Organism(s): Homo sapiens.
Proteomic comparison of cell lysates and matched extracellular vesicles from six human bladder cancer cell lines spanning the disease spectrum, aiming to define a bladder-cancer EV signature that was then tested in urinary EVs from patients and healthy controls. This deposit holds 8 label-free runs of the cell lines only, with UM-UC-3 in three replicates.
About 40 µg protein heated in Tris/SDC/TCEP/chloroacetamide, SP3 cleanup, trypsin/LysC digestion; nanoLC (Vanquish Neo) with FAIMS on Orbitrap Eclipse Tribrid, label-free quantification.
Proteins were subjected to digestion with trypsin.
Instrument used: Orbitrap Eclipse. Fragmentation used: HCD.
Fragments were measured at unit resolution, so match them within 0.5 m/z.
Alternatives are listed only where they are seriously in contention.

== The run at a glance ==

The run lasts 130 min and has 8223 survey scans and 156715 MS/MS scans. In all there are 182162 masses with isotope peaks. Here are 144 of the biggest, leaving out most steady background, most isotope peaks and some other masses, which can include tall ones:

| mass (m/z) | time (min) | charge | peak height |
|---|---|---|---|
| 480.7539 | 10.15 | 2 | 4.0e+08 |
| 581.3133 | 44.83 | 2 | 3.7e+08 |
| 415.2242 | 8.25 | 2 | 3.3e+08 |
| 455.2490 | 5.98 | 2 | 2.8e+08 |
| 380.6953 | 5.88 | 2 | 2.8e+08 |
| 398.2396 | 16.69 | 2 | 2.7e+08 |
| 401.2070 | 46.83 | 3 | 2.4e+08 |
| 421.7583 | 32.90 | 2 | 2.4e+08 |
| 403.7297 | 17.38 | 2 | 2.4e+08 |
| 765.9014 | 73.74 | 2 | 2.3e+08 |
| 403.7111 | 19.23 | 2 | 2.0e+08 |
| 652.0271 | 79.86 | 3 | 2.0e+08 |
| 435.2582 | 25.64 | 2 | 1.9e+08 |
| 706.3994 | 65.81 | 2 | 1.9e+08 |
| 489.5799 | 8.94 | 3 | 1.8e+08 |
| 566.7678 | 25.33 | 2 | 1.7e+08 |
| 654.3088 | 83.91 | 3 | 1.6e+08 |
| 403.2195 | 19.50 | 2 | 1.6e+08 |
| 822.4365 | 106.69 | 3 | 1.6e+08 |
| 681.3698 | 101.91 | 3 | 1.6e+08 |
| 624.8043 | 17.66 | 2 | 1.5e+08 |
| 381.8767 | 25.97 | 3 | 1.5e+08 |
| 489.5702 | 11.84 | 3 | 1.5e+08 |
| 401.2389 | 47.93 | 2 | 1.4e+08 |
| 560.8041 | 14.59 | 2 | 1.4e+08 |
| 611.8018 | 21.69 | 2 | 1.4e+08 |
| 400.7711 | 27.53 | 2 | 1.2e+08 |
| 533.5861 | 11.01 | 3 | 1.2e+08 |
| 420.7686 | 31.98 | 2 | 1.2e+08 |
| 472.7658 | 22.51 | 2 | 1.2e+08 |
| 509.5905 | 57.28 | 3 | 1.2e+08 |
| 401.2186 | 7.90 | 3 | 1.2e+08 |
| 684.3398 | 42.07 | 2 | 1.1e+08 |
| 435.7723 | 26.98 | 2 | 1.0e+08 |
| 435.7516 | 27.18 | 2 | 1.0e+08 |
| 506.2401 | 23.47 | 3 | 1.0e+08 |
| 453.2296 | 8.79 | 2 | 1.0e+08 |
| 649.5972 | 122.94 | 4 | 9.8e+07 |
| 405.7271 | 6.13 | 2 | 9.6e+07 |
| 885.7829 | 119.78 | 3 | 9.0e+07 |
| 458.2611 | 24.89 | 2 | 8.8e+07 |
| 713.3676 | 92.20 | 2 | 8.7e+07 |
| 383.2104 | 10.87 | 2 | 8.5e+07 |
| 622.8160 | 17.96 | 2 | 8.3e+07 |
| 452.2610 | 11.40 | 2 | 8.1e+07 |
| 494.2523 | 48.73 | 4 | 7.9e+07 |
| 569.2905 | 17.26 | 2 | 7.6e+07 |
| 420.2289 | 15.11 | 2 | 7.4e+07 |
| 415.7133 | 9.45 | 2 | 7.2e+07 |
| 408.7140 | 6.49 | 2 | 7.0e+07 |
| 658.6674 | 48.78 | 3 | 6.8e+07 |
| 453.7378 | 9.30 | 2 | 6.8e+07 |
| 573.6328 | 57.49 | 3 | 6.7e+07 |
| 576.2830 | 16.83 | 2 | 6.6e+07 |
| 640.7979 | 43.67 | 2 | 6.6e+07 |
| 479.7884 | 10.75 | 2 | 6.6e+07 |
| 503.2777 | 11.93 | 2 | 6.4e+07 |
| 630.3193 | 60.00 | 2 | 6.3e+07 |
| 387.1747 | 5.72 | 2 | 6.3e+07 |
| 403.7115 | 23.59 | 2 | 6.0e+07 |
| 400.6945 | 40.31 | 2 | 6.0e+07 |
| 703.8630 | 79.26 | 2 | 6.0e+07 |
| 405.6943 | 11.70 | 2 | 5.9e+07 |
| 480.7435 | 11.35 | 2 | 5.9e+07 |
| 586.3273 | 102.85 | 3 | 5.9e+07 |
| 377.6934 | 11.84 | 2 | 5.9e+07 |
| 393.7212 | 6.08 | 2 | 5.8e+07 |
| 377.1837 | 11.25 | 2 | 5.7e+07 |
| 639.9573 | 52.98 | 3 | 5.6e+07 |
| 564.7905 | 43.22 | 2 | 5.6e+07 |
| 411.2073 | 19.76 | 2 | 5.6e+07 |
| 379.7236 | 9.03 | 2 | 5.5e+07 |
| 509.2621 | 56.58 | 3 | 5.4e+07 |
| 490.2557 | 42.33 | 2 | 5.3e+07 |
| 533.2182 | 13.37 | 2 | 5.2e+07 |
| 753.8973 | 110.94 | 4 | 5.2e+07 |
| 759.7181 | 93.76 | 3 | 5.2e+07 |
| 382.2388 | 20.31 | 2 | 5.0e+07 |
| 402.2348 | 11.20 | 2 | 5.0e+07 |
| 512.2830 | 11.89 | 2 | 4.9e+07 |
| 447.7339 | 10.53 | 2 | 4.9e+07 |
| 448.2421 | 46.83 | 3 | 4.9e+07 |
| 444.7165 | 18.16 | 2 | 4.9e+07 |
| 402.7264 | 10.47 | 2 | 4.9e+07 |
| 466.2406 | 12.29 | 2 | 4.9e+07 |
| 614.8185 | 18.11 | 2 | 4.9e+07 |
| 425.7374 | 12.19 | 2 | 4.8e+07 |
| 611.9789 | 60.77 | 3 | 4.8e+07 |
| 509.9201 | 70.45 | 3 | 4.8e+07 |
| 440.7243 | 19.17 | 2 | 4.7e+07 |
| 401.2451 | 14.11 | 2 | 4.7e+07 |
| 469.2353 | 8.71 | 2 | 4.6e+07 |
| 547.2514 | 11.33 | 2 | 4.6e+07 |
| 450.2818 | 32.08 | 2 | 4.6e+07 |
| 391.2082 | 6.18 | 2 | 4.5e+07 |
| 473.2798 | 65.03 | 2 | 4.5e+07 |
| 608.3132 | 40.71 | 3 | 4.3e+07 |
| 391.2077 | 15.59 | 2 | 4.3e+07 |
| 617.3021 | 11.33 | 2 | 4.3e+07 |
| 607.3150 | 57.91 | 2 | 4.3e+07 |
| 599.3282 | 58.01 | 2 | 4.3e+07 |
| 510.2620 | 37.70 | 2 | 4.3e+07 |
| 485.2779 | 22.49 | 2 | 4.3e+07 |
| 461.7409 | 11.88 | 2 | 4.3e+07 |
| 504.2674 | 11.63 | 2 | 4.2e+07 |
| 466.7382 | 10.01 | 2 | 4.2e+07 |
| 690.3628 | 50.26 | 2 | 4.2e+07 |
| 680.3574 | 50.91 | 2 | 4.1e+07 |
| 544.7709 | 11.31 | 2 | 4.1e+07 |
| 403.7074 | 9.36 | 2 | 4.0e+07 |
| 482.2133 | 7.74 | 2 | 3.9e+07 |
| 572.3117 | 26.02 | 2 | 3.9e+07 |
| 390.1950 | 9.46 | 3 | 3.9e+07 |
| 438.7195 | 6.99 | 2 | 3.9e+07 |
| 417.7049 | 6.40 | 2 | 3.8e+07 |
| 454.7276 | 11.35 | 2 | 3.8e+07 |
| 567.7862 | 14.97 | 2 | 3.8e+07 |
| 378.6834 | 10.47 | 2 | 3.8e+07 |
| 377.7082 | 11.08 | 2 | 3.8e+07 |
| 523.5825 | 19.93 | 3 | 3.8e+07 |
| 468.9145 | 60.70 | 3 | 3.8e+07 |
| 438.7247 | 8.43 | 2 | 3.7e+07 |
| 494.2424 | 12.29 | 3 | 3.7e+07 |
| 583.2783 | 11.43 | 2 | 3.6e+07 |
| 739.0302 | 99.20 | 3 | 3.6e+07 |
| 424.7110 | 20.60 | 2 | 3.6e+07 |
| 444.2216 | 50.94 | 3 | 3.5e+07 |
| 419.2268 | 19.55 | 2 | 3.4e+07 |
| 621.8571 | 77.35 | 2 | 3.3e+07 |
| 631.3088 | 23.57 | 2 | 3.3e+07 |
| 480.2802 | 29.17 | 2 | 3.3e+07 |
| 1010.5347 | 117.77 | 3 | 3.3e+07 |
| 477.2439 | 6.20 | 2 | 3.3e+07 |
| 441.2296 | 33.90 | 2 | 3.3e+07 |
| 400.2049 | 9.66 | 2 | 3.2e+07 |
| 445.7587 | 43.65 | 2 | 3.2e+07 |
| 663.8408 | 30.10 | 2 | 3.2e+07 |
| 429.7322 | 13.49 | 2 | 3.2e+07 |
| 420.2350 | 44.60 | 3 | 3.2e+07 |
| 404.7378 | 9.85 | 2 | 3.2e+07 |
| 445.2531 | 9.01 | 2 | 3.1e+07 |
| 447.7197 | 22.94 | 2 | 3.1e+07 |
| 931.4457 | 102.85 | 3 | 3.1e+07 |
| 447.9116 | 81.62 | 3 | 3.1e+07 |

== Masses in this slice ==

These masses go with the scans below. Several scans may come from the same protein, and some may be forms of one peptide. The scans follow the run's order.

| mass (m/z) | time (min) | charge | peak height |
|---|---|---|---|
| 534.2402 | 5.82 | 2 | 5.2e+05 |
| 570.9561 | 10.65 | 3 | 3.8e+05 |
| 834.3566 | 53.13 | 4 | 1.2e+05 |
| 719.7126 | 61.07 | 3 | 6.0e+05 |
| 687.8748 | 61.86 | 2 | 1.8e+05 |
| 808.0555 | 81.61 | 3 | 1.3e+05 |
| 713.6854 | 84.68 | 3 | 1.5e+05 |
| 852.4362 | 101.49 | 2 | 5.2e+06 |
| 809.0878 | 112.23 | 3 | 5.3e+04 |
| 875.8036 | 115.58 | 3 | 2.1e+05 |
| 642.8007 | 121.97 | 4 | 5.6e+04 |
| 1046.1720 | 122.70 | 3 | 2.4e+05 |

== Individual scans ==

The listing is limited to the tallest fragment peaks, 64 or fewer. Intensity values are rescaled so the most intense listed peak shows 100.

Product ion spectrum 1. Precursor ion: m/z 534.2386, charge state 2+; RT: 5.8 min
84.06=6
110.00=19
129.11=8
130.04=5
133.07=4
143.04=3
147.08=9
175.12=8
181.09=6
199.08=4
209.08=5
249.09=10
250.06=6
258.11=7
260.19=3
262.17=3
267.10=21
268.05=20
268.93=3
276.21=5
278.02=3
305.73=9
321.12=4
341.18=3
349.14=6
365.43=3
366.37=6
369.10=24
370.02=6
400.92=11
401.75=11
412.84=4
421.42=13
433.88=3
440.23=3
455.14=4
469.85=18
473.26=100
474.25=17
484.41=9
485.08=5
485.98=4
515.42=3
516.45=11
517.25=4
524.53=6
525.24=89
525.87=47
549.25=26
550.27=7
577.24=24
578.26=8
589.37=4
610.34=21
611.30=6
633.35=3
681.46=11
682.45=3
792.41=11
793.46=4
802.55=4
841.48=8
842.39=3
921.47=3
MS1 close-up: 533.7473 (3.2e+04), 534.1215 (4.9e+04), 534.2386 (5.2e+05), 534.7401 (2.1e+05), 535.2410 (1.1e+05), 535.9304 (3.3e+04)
Candidate peptides:
- EPC(cam)AHPNSR - 99%
Source protein: Phosphoenolpyruvate carboxykinase [GTP], mitochondrial (PCK2, Q16822) (or a close relative)
Annotated peaks: 110.00 = immonium H, 175.12 = y1, 199.08 = a2, 209.08 = b2-H2O, 262.17 = y2, 305.73 = y5 2+, 369.10 = b3-H2O, 370.02 = b3-H2O iso1, 421.42 = y7 2+, 440.23 = b4-H2O, 469.85 = y8 2+, 473.26 = y4, 474.25 = y4 iso1, 525.24 = p-H2O 2+, 577.24 = b5-H2O, 578.26 = b5-H2O iso1, 610.34 = y5, 611.30 = y5 iso1, 681.46 = y6, 682.45 = y6 iso1, 841.48 = y7, 842.39 = y7 iso1, 921.47 = y8-NH3

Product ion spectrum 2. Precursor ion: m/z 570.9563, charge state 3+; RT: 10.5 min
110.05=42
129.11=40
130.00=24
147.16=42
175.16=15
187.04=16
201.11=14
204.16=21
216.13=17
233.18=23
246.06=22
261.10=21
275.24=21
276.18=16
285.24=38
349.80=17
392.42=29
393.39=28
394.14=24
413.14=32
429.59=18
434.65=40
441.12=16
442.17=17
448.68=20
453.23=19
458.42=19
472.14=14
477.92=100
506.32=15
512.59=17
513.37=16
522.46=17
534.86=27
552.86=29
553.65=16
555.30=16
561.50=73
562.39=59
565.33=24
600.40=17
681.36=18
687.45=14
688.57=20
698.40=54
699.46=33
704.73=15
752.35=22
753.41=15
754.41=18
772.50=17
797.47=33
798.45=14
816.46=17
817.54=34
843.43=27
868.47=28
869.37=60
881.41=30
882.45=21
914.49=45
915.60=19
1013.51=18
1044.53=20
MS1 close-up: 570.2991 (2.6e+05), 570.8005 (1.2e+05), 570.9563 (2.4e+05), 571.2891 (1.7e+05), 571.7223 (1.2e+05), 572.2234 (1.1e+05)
Candidate peptides:
- RPASVSSSAAVEHEQR - 99%
Source protein: Interferon regulatory factor 2-binding protein 2 (IRF2BP2, Q7Z5L9)
Annotated peaks: 110.05 = immonium H, 129.11 = a1, 175.16 = y1, 285.24 = y2-H2O or y4 2+, 349.80 = y5 2+, 565.33 = p-H2O 3+, 681.36 = y5-NH3, 698.40 = y5, 754.41 = b8-H2O, 772.50 = b8, 797.47 = y6, 798.45 = y6 iso1, 843.43 = b9, 868.47 = y7, 914.49 = b10, 915.60 = b10 iso1, 1013.51 = b11

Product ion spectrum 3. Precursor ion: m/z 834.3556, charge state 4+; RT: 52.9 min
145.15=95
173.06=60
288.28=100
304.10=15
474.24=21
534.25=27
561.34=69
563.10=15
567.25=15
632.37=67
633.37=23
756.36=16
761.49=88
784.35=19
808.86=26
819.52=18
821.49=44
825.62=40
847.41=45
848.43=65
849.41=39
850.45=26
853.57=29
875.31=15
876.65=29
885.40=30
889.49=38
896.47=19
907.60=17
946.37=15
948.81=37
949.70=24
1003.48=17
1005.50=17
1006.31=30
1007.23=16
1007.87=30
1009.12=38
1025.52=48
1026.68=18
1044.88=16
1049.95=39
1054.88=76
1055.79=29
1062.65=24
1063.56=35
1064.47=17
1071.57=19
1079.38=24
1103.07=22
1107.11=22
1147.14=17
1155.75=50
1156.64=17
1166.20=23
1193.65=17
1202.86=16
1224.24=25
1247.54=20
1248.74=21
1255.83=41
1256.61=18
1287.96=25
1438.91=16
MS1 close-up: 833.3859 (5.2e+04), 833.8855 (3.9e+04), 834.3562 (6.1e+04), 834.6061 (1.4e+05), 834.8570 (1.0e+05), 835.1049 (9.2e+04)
Candidate peptides:
- TAMSTPHVAEPAENEQDEQDENGAEASADLR, carrying a sodium ion in place of a proton (+21.982 Da) at an undetermined site - 90%
Source protein: Moesin (MSN, P26038)
Annotated peaks: 145.15 = a2, 173.06 = b2, 288.28 = y2, 304.10 = b3, 474.24 = y4 or b5-H2O, 561.34 = y5, 632.37 = y6, 633.37 = y6 iso1, 761.49 = y7, 821.49 = y15 2+, 847.41 = b16 2+, 885.40 = y16 2+, 889.49 = y9, 896.47 = b9, 948.81 = y26 3+, 1003.48 = y10, 1025.52 = b10, 1026.68 = b10 iso1, 1044.88 = b19 2+, 1054.88 = y29 3+, 1062.65 = y19-H2O 2+, 1071.57 = y19 2+, 1107.11 = y20 2+, 1155.75 = y21 2+, 1193.65 = b12, 1247.54 = y12, 1255.83 = y23 2+, 1287.96 = b24 2+

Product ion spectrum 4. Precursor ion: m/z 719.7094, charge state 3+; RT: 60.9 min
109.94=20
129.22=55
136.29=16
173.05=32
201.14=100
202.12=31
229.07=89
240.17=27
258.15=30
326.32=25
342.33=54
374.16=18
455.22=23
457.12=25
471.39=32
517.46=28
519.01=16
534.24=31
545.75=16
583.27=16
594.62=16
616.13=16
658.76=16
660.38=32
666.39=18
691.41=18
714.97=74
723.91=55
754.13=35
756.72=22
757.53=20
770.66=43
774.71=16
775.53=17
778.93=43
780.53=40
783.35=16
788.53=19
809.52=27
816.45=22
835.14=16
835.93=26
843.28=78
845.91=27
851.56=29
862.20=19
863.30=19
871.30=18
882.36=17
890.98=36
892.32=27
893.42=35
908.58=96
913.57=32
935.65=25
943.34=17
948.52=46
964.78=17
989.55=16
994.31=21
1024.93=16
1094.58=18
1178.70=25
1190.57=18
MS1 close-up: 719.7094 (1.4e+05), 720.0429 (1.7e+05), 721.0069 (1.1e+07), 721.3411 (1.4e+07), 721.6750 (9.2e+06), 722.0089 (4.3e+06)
Candidate peptides:
- DILLQQQQQ(deam)LGHGGPEAAPR - 50%
- DILLQQQQ(deam)QLGHGGPEAAPR - 15%
- DILLQQQ(deam)QQLGHGGPEAAPR - 15%
- TVGTPIASVPGSTNTGTVPGSEK - 10%
Source protein: Interferon regulatory factor 2-binding protein 2 (IRF2BP2, Q7Z5L9), if the peptide is right
Annotated peaks (first sequence): 109.94 = immonium H, 201.14 = a2, 229.07 = b2, 342.33 = b3, 455.22 = b4, 583.27 = b5, 723.91 = y14 2+, 754.13 = y8, 908.58 = y17 2+, 943.34 = b18 2+, 948.52 = y10, 964.78 = y18 2+, 1190.57 = y12

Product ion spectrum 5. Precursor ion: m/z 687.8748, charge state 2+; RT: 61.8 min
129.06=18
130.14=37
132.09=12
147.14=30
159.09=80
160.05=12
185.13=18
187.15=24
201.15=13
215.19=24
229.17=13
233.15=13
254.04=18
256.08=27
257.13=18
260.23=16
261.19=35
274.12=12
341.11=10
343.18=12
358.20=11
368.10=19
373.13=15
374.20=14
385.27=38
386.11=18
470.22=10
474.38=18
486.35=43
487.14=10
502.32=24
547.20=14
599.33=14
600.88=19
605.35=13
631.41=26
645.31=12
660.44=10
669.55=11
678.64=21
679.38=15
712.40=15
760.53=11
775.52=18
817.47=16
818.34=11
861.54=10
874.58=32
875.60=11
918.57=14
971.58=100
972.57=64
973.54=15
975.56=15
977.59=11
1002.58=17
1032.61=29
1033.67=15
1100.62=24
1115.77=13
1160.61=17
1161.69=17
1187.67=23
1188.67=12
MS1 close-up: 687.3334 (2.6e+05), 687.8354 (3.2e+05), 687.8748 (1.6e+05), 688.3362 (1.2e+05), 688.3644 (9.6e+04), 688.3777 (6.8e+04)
Candidate peptides:
- LTGAGGGGC(cam)GITLLK - 99%
Source protein: Mevalonate kinase (MVK, Q03426)
Annotated peaks: 129.06 = y1-H2O, 130.14 = y1-NH3, 147.14 = y1, 187.15 = a2, 215.19 = b2, 260.23 = y2, 343.18 = b4, 373.13 = y3, 474.38 = y4, 631.41 = y14 2+, 861.54 = y8, 918.57 = y9, 975.56 = y10, 1002.58 = b12, 1032.61 = y11, 1033.67 = y11 iso1, 1115.77 = b13, 1160.61 = y13

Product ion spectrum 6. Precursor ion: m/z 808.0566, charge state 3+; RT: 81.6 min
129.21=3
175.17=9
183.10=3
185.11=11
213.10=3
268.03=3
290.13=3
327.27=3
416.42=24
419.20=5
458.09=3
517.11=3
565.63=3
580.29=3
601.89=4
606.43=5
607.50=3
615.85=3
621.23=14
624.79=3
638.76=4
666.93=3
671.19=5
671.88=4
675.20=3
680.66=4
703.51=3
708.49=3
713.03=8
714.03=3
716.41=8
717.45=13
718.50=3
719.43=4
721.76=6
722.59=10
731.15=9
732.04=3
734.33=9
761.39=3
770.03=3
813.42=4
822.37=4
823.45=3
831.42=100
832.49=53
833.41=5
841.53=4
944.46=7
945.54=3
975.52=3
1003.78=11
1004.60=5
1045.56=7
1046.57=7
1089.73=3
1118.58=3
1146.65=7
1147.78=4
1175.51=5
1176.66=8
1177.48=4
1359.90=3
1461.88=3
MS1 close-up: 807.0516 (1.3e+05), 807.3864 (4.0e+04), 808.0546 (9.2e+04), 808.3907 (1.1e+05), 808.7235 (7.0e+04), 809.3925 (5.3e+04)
Candidate peptides:
- VINAAHSFYN(deam)GTTTLPISDEDR - 95%
Source protein: GMP synthase [glutamine-hydrolyzing] (GMPS, P49915)
Annotated peaks: 175.17 = y1, 185.11 = a2, 213.10 = b2, 290.13 = y2, 327.27 = b3, 416.42 = y7 2+, 419.20 = y3, 606.43 = b6, 621.23 = y5, 638.76 = b12 2+, 716.41 = y6-H2O, 717.45 = y6-NH3, 718.50 = y6-NH3 iso1, 731.15 = b14-H2O 2+, 734.33 = y6, 813.42 = y7-H2O, 822.37 = b8-H2O, 831.42 = y7, 832.49 = y7 iso1, 944.46 = y8, 945.54 = y8 iso1, 975.52 = a9, 1045.56 = y9, 1118.58 = b10, 1146.65 = y10, 1147.78 = y10 iso1, 1175.51 = b11

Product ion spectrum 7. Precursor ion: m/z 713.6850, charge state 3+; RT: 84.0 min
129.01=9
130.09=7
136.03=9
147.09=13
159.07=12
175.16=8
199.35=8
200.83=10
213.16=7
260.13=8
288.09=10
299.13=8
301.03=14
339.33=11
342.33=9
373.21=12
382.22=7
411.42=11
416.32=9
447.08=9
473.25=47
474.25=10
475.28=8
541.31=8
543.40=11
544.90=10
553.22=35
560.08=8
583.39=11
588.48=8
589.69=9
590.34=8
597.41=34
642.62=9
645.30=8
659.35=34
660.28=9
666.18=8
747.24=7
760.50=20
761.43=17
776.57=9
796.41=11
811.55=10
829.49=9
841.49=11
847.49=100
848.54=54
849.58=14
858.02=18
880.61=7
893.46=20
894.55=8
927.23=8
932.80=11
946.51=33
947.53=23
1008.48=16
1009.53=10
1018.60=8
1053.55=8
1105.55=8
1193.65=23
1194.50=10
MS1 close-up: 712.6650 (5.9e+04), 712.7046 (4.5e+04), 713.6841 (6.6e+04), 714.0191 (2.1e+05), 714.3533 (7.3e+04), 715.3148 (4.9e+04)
Candidate peptides:
- MIHGNPSGVDNAVSTWGGALR - 99%
Source protein: Mevalonate kinase (MVK, Q03426)
Annotated peaks: 159.07 = immonium W, 175.16 = y1, 288.09 = y2, 382.22 = b3, 416.32 = y4, 473.25 = y5, 474.25 = y5 iso1, 553.22 = b5, 588.48 = b12-H2O 2+, 597.41 = b12 2+, 659.35 = y6, 660.28 = y6 iso1, 760.50 = y7, 829.49 = y8-H2O, 847.49 = y8, 848.54 = y8 iso1, 893.46 = b9, 894.55 = b9 iso1, 946.51 = y9, 947.53 = y9 iso1, 1008.48 = b10, 1009.53 = b10 iso1, 1105.55 = b11-NH3, 1193.65 = b12, 1194.50 = b12 iso1

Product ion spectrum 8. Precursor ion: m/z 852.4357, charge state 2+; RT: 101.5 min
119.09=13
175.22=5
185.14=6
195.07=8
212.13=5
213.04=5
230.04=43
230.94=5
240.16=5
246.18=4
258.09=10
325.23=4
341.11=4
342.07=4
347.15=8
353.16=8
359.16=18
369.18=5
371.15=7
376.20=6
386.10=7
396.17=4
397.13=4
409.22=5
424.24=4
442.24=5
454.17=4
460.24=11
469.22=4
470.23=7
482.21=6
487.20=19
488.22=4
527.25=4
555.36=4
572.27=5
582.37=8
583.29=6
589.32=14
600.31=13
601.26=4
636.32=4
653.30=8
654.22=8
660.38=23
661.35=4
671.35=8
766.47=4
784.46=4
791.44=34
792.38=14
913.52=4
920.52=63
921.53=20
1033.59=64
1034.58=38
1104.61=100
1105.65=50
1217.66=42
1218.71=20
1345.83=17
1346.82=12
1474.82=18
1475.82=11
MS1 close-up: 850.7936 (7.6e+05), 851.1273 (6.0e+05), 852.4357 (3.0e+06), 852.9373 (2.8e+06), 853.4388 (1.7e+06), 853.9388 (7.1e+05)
Candidate peptides:
- TQEQLALEMAELTAR - 99%
Source protein: Moesin (MSN, P26038)
Annotated peaks: 175.22 = y1, 212.13 = b2-H2O, 213.04 = b2-NH3, 230.04 = b2, 246.18 = y2, 341.11 = b3-H2O, 342.07 = b3-NH3, 347.15 = y3, 359.16 = b3, 396.17 = y7 2+, 442.24 = y4-H2O, 460.24 = y4, 469.22 = b4-H2O, 470.23 = b4-NH3, 487.20 = b4, 488.22 = b4 iso1, 582.37 = b5-H2O, 589.32 = y5, 600.31 = b5, 601.26 = b5 iso1, 653.30 = b6-H2O, 660.38 = y6, 661.35 = y6 iso1, 671.35 = b6, 766.47 = b7-H2O, 784.46 = b7, 791.44 = y7, 792.38 = y7 iso1, 913.52 = b8, 920.52 = y8, 921.53 = y8 iso1, 1033.59 = y9, 1034.58 = y9 iso1, 1104.61 = y10, 1105.65 = y10 iso1, 1217.66 = y11, 1218.71 = y11 iso1, 1345.83 = y12, 1346.82 = y12 iso1, 1474.82 = y13, 1475.82 = y13 iso1

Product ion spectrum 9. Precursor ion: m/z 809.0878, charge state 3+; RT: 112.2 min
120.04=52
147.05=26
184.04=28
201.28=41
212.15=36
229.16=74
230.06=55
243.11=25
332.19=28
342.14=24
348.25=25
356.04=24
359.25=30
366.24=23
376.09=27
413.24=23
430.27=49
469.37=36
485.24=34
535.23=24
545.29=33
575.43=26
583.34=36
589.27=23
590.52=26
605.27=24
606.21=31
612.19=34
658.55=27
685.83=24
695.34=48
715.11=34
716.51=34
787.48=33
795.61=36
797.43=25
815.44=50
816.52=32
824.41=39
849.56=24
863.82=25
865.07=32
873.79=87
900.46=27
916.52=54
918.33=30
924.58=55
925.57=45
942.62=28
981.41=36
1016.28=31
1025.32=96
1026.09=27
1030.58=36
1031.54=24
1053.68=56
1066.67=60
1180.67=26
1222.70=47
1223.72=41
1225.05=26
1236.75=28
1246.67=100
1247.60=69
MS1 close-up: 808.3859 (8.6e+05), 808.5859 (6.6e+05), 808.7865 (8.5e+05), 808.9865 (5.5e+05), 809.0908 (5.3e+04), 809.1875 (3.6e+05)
Candidate peptides:
- HSMILLENQIGC(cam)LTPELSELK - 99%
Source protein: Nesprin-2 (SYNE2, Q8WXH0)
Annotated peaks: 147.05 = y1, 243.11 = y2-NH3, 348.25 = b6 2+, 356.04 = b3, 469.37 = b4, 589.27 = y5, 590.52 = b10 2+, 695.34 = b6, 815.44 = y7, 816.52 = y7 iso1, 824.41 = b7, 916.52 = y8, 1066.67 = b9, 1236.75 = b11, 1246.67 = y11, 1247.60 = y11 iso1

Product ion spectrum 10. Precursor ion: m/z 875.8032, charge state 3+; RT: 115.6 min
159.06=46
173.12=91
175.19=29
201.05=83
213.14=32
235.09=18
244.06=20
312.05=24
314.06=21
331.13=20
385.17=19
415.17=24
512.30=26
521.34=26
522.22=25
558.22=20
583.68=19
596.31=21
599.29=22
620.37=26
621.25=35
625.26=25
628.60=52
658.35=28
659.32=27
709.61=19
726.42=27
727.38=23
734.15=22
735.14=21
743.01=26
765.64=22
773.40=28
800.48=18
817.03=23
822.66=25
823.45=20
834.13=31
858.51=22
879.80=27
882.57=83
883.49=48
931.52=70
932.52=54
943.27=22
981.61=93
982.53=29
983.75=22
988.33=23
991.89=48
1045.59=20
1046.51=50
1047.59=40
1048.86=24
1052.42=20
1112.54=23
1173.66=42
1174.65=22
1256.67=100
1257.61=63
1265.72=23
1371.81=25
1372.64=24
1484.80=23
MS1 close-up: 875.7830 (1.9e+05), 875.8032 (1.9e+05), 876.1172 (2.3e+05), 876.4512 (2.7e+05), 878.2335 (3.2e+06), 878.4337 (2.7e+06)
Candidate peptides:
- LVEGILHAPDAGWGNLVYVVNYPK isolated at M+1 - 90%
Source protein: TAR DNA-binding protein 43 (TARDBP, Q13148)
Annotated peaks: 159.06 = immonium W, 213.14 = b2, 244.06 = y2, 512.30 = b5, 521.34 = y4, 620.37 = y5, 625.26 = b6, 726.42 = y12 2+, 743.01 = y20 3+, 822.66 = b16 2+, 882.57 = y7, 883.49 = y7 iso1, 981.61 = y8, 982.53 = y8 iso1, 1045.59 = b10, 1052.42 = b20 2+, 1173.66 = b12, 1174.65 = b12 iso1, 1265.72 = y11

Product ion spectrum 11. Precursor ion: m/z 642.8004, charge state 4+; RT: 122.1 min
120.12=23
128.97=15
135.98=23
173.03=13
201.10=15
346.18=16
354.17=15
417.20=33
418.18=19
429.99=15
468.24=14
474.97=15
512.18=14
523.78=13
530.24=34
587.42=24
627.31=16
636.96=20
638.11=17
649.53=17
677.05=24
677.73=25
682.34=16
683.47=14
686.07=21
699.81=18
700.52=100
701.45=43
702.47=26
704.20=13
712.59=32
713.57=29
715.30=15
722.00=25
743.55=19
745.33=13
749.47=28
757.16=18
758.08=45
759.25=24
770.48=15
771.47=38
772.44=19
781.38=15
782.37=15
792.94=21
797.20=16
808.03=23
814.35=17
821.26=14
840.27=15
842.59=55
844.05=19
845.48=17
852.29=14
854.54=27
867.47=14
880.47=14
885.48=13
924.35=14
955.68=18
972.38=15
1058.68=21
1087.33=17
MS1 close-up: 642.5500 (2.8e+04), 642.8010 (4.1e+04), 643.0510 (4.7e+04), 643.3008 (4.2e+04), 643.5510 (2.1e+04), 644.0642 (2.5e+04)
Candidate peptides:
- AGPNTAGGAATPSSGGGGGGGGSGGGAGGERPK - 90%
Source protein: Kinesin-like protein KIF3C (KIF3C, O14782)
Annotated peaks: 128.97 = b2 or y1-H2O, 512.18 = b6, 715.30 = y19 2+, 758.08 = y20 2+, 770.48 = b21 2+, 771.47 = y8, 772.44 = y8 iso1, 814.35 = y31 3+, 842.59 = b23 2+, 852.29 = b11-NH3, 867.47 = y10-H2O, 885.48 = y10, 972.38 = y11 or y25 2+

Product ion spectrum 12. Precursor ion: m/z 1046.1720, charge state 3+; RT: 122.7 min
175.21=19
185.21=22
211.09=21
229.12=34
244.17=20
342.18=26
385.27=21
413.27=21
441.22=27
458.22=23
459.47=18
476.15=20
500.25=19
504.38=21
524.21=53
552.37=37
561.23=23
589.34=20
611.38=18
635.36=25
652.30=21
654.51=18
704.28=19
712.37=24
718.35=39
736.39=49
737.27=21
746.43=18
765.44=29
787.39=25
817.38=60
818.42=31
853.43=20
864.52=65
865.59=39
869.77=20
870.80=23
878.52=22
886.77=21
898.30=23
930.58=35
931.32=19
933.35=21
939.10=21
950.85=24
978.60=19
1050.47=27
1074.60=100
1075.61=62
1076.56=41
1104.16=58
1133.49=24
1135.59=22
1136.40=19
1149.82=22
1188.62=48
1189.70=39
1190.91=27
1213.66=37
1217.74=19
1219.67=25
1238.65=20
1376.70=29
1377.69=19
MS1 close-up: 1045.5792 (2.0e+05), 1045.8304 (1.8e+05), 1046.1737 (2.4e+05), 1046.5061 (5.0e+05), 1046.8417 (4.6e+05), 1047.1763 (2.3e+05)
Candidate peptides:
- AFADALEVIPMALSEN(deam)SGMNPIQTMTEVR - 40%
- AFADALEVIPMALSENSGMN(deam)PIQTMTEVR - 30%
- AFADALEVIPMALSENSGMNPIQ(deam)TMTEVR - 25%
Source protein: T-complex protein 1 subunit epsilon (CCT5, P48643)
Annotated peaks (first sequence): 175.21 = y1, 385.27 = y3-H2O, 458.22 = b5-H2O, 476.15 = b5, 504.38 = y4, 589.34 = b6, 635.36 = y5, 718.35 = b7, 736.39 = y6, 737.27 = y6 iso1, 817.38 = b8, 818.42 = b8 iso1, 864.52 = y7, 865.59 = y7 iso1, 898.30 = y16 2+, 930.58 = b9, 1074.60 = y9, 1075.61 = y9 iso1, 1104.16 = y20 2+, 1188.62 = y10, 1189.70 = y10 iso1, 1376.70 = y12, 1377.69 = y12 iso1

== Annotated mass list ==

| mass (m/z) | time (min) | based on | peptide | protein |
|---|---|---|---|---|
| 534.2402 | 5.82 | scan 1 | EPC(cam)AHPNSR | PCK2 (or a close relative) |
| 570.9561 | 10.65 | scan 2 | RPASVSSSAAVEHEQR | IRF2BP2 |
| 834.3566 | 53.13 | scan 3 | TAMSTPHVAEPAENEQDEQDENGAEASADLR with a sodium ion in place of a proton (+21.982 Da); the site is not settled | MSN |
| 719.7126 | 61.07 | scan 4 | DILLQQQQQ(deam)LGHGGPEAAPR (uncertain) | IRF2BP2, if the peptide is right |
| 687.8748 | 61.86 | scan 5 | LTGAGGGGC(cam)GITLLK | MVK |
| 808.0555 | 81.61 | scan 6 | VINAAHSFYN(deam)GTTTLPISDEDR | GMPS |
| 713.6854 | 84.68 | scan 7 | MIHGNPSGVDNAVSTWGGALR | MVK |
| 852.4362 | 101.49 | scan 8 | TQEQLALEMAELTAR | MSN |
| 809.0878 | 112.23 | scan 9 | HSMILLENQIGC(cam)LTPELSELK | SYNE2 |
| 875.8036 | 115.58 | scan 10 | LVEGILHAPDAGWGNLVYVVNYPK isolated at M+1 | TARDBP |
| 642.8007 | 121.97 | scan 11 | AGPNTAGGAATPSSGGGGGGGGSGGGAGGERPK | KIF3C |
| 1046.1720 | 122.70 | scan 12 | AFADALEVIPMALSEN(deam)SGMNPIQTMTEVR (site uncertain) | CCT5 |

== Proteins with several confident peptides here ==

- Scans 3 and 8: 2 peptides of Moesin (MSN, P26038). These scans cover residues 413-427 and 465-495 of its 577 residues.
- Scans 5 and 7: 2 peptides of Mevalonate kinase (MVK, Q03426). These scans cover residues 195-215 and 331-345 of its 396 residues.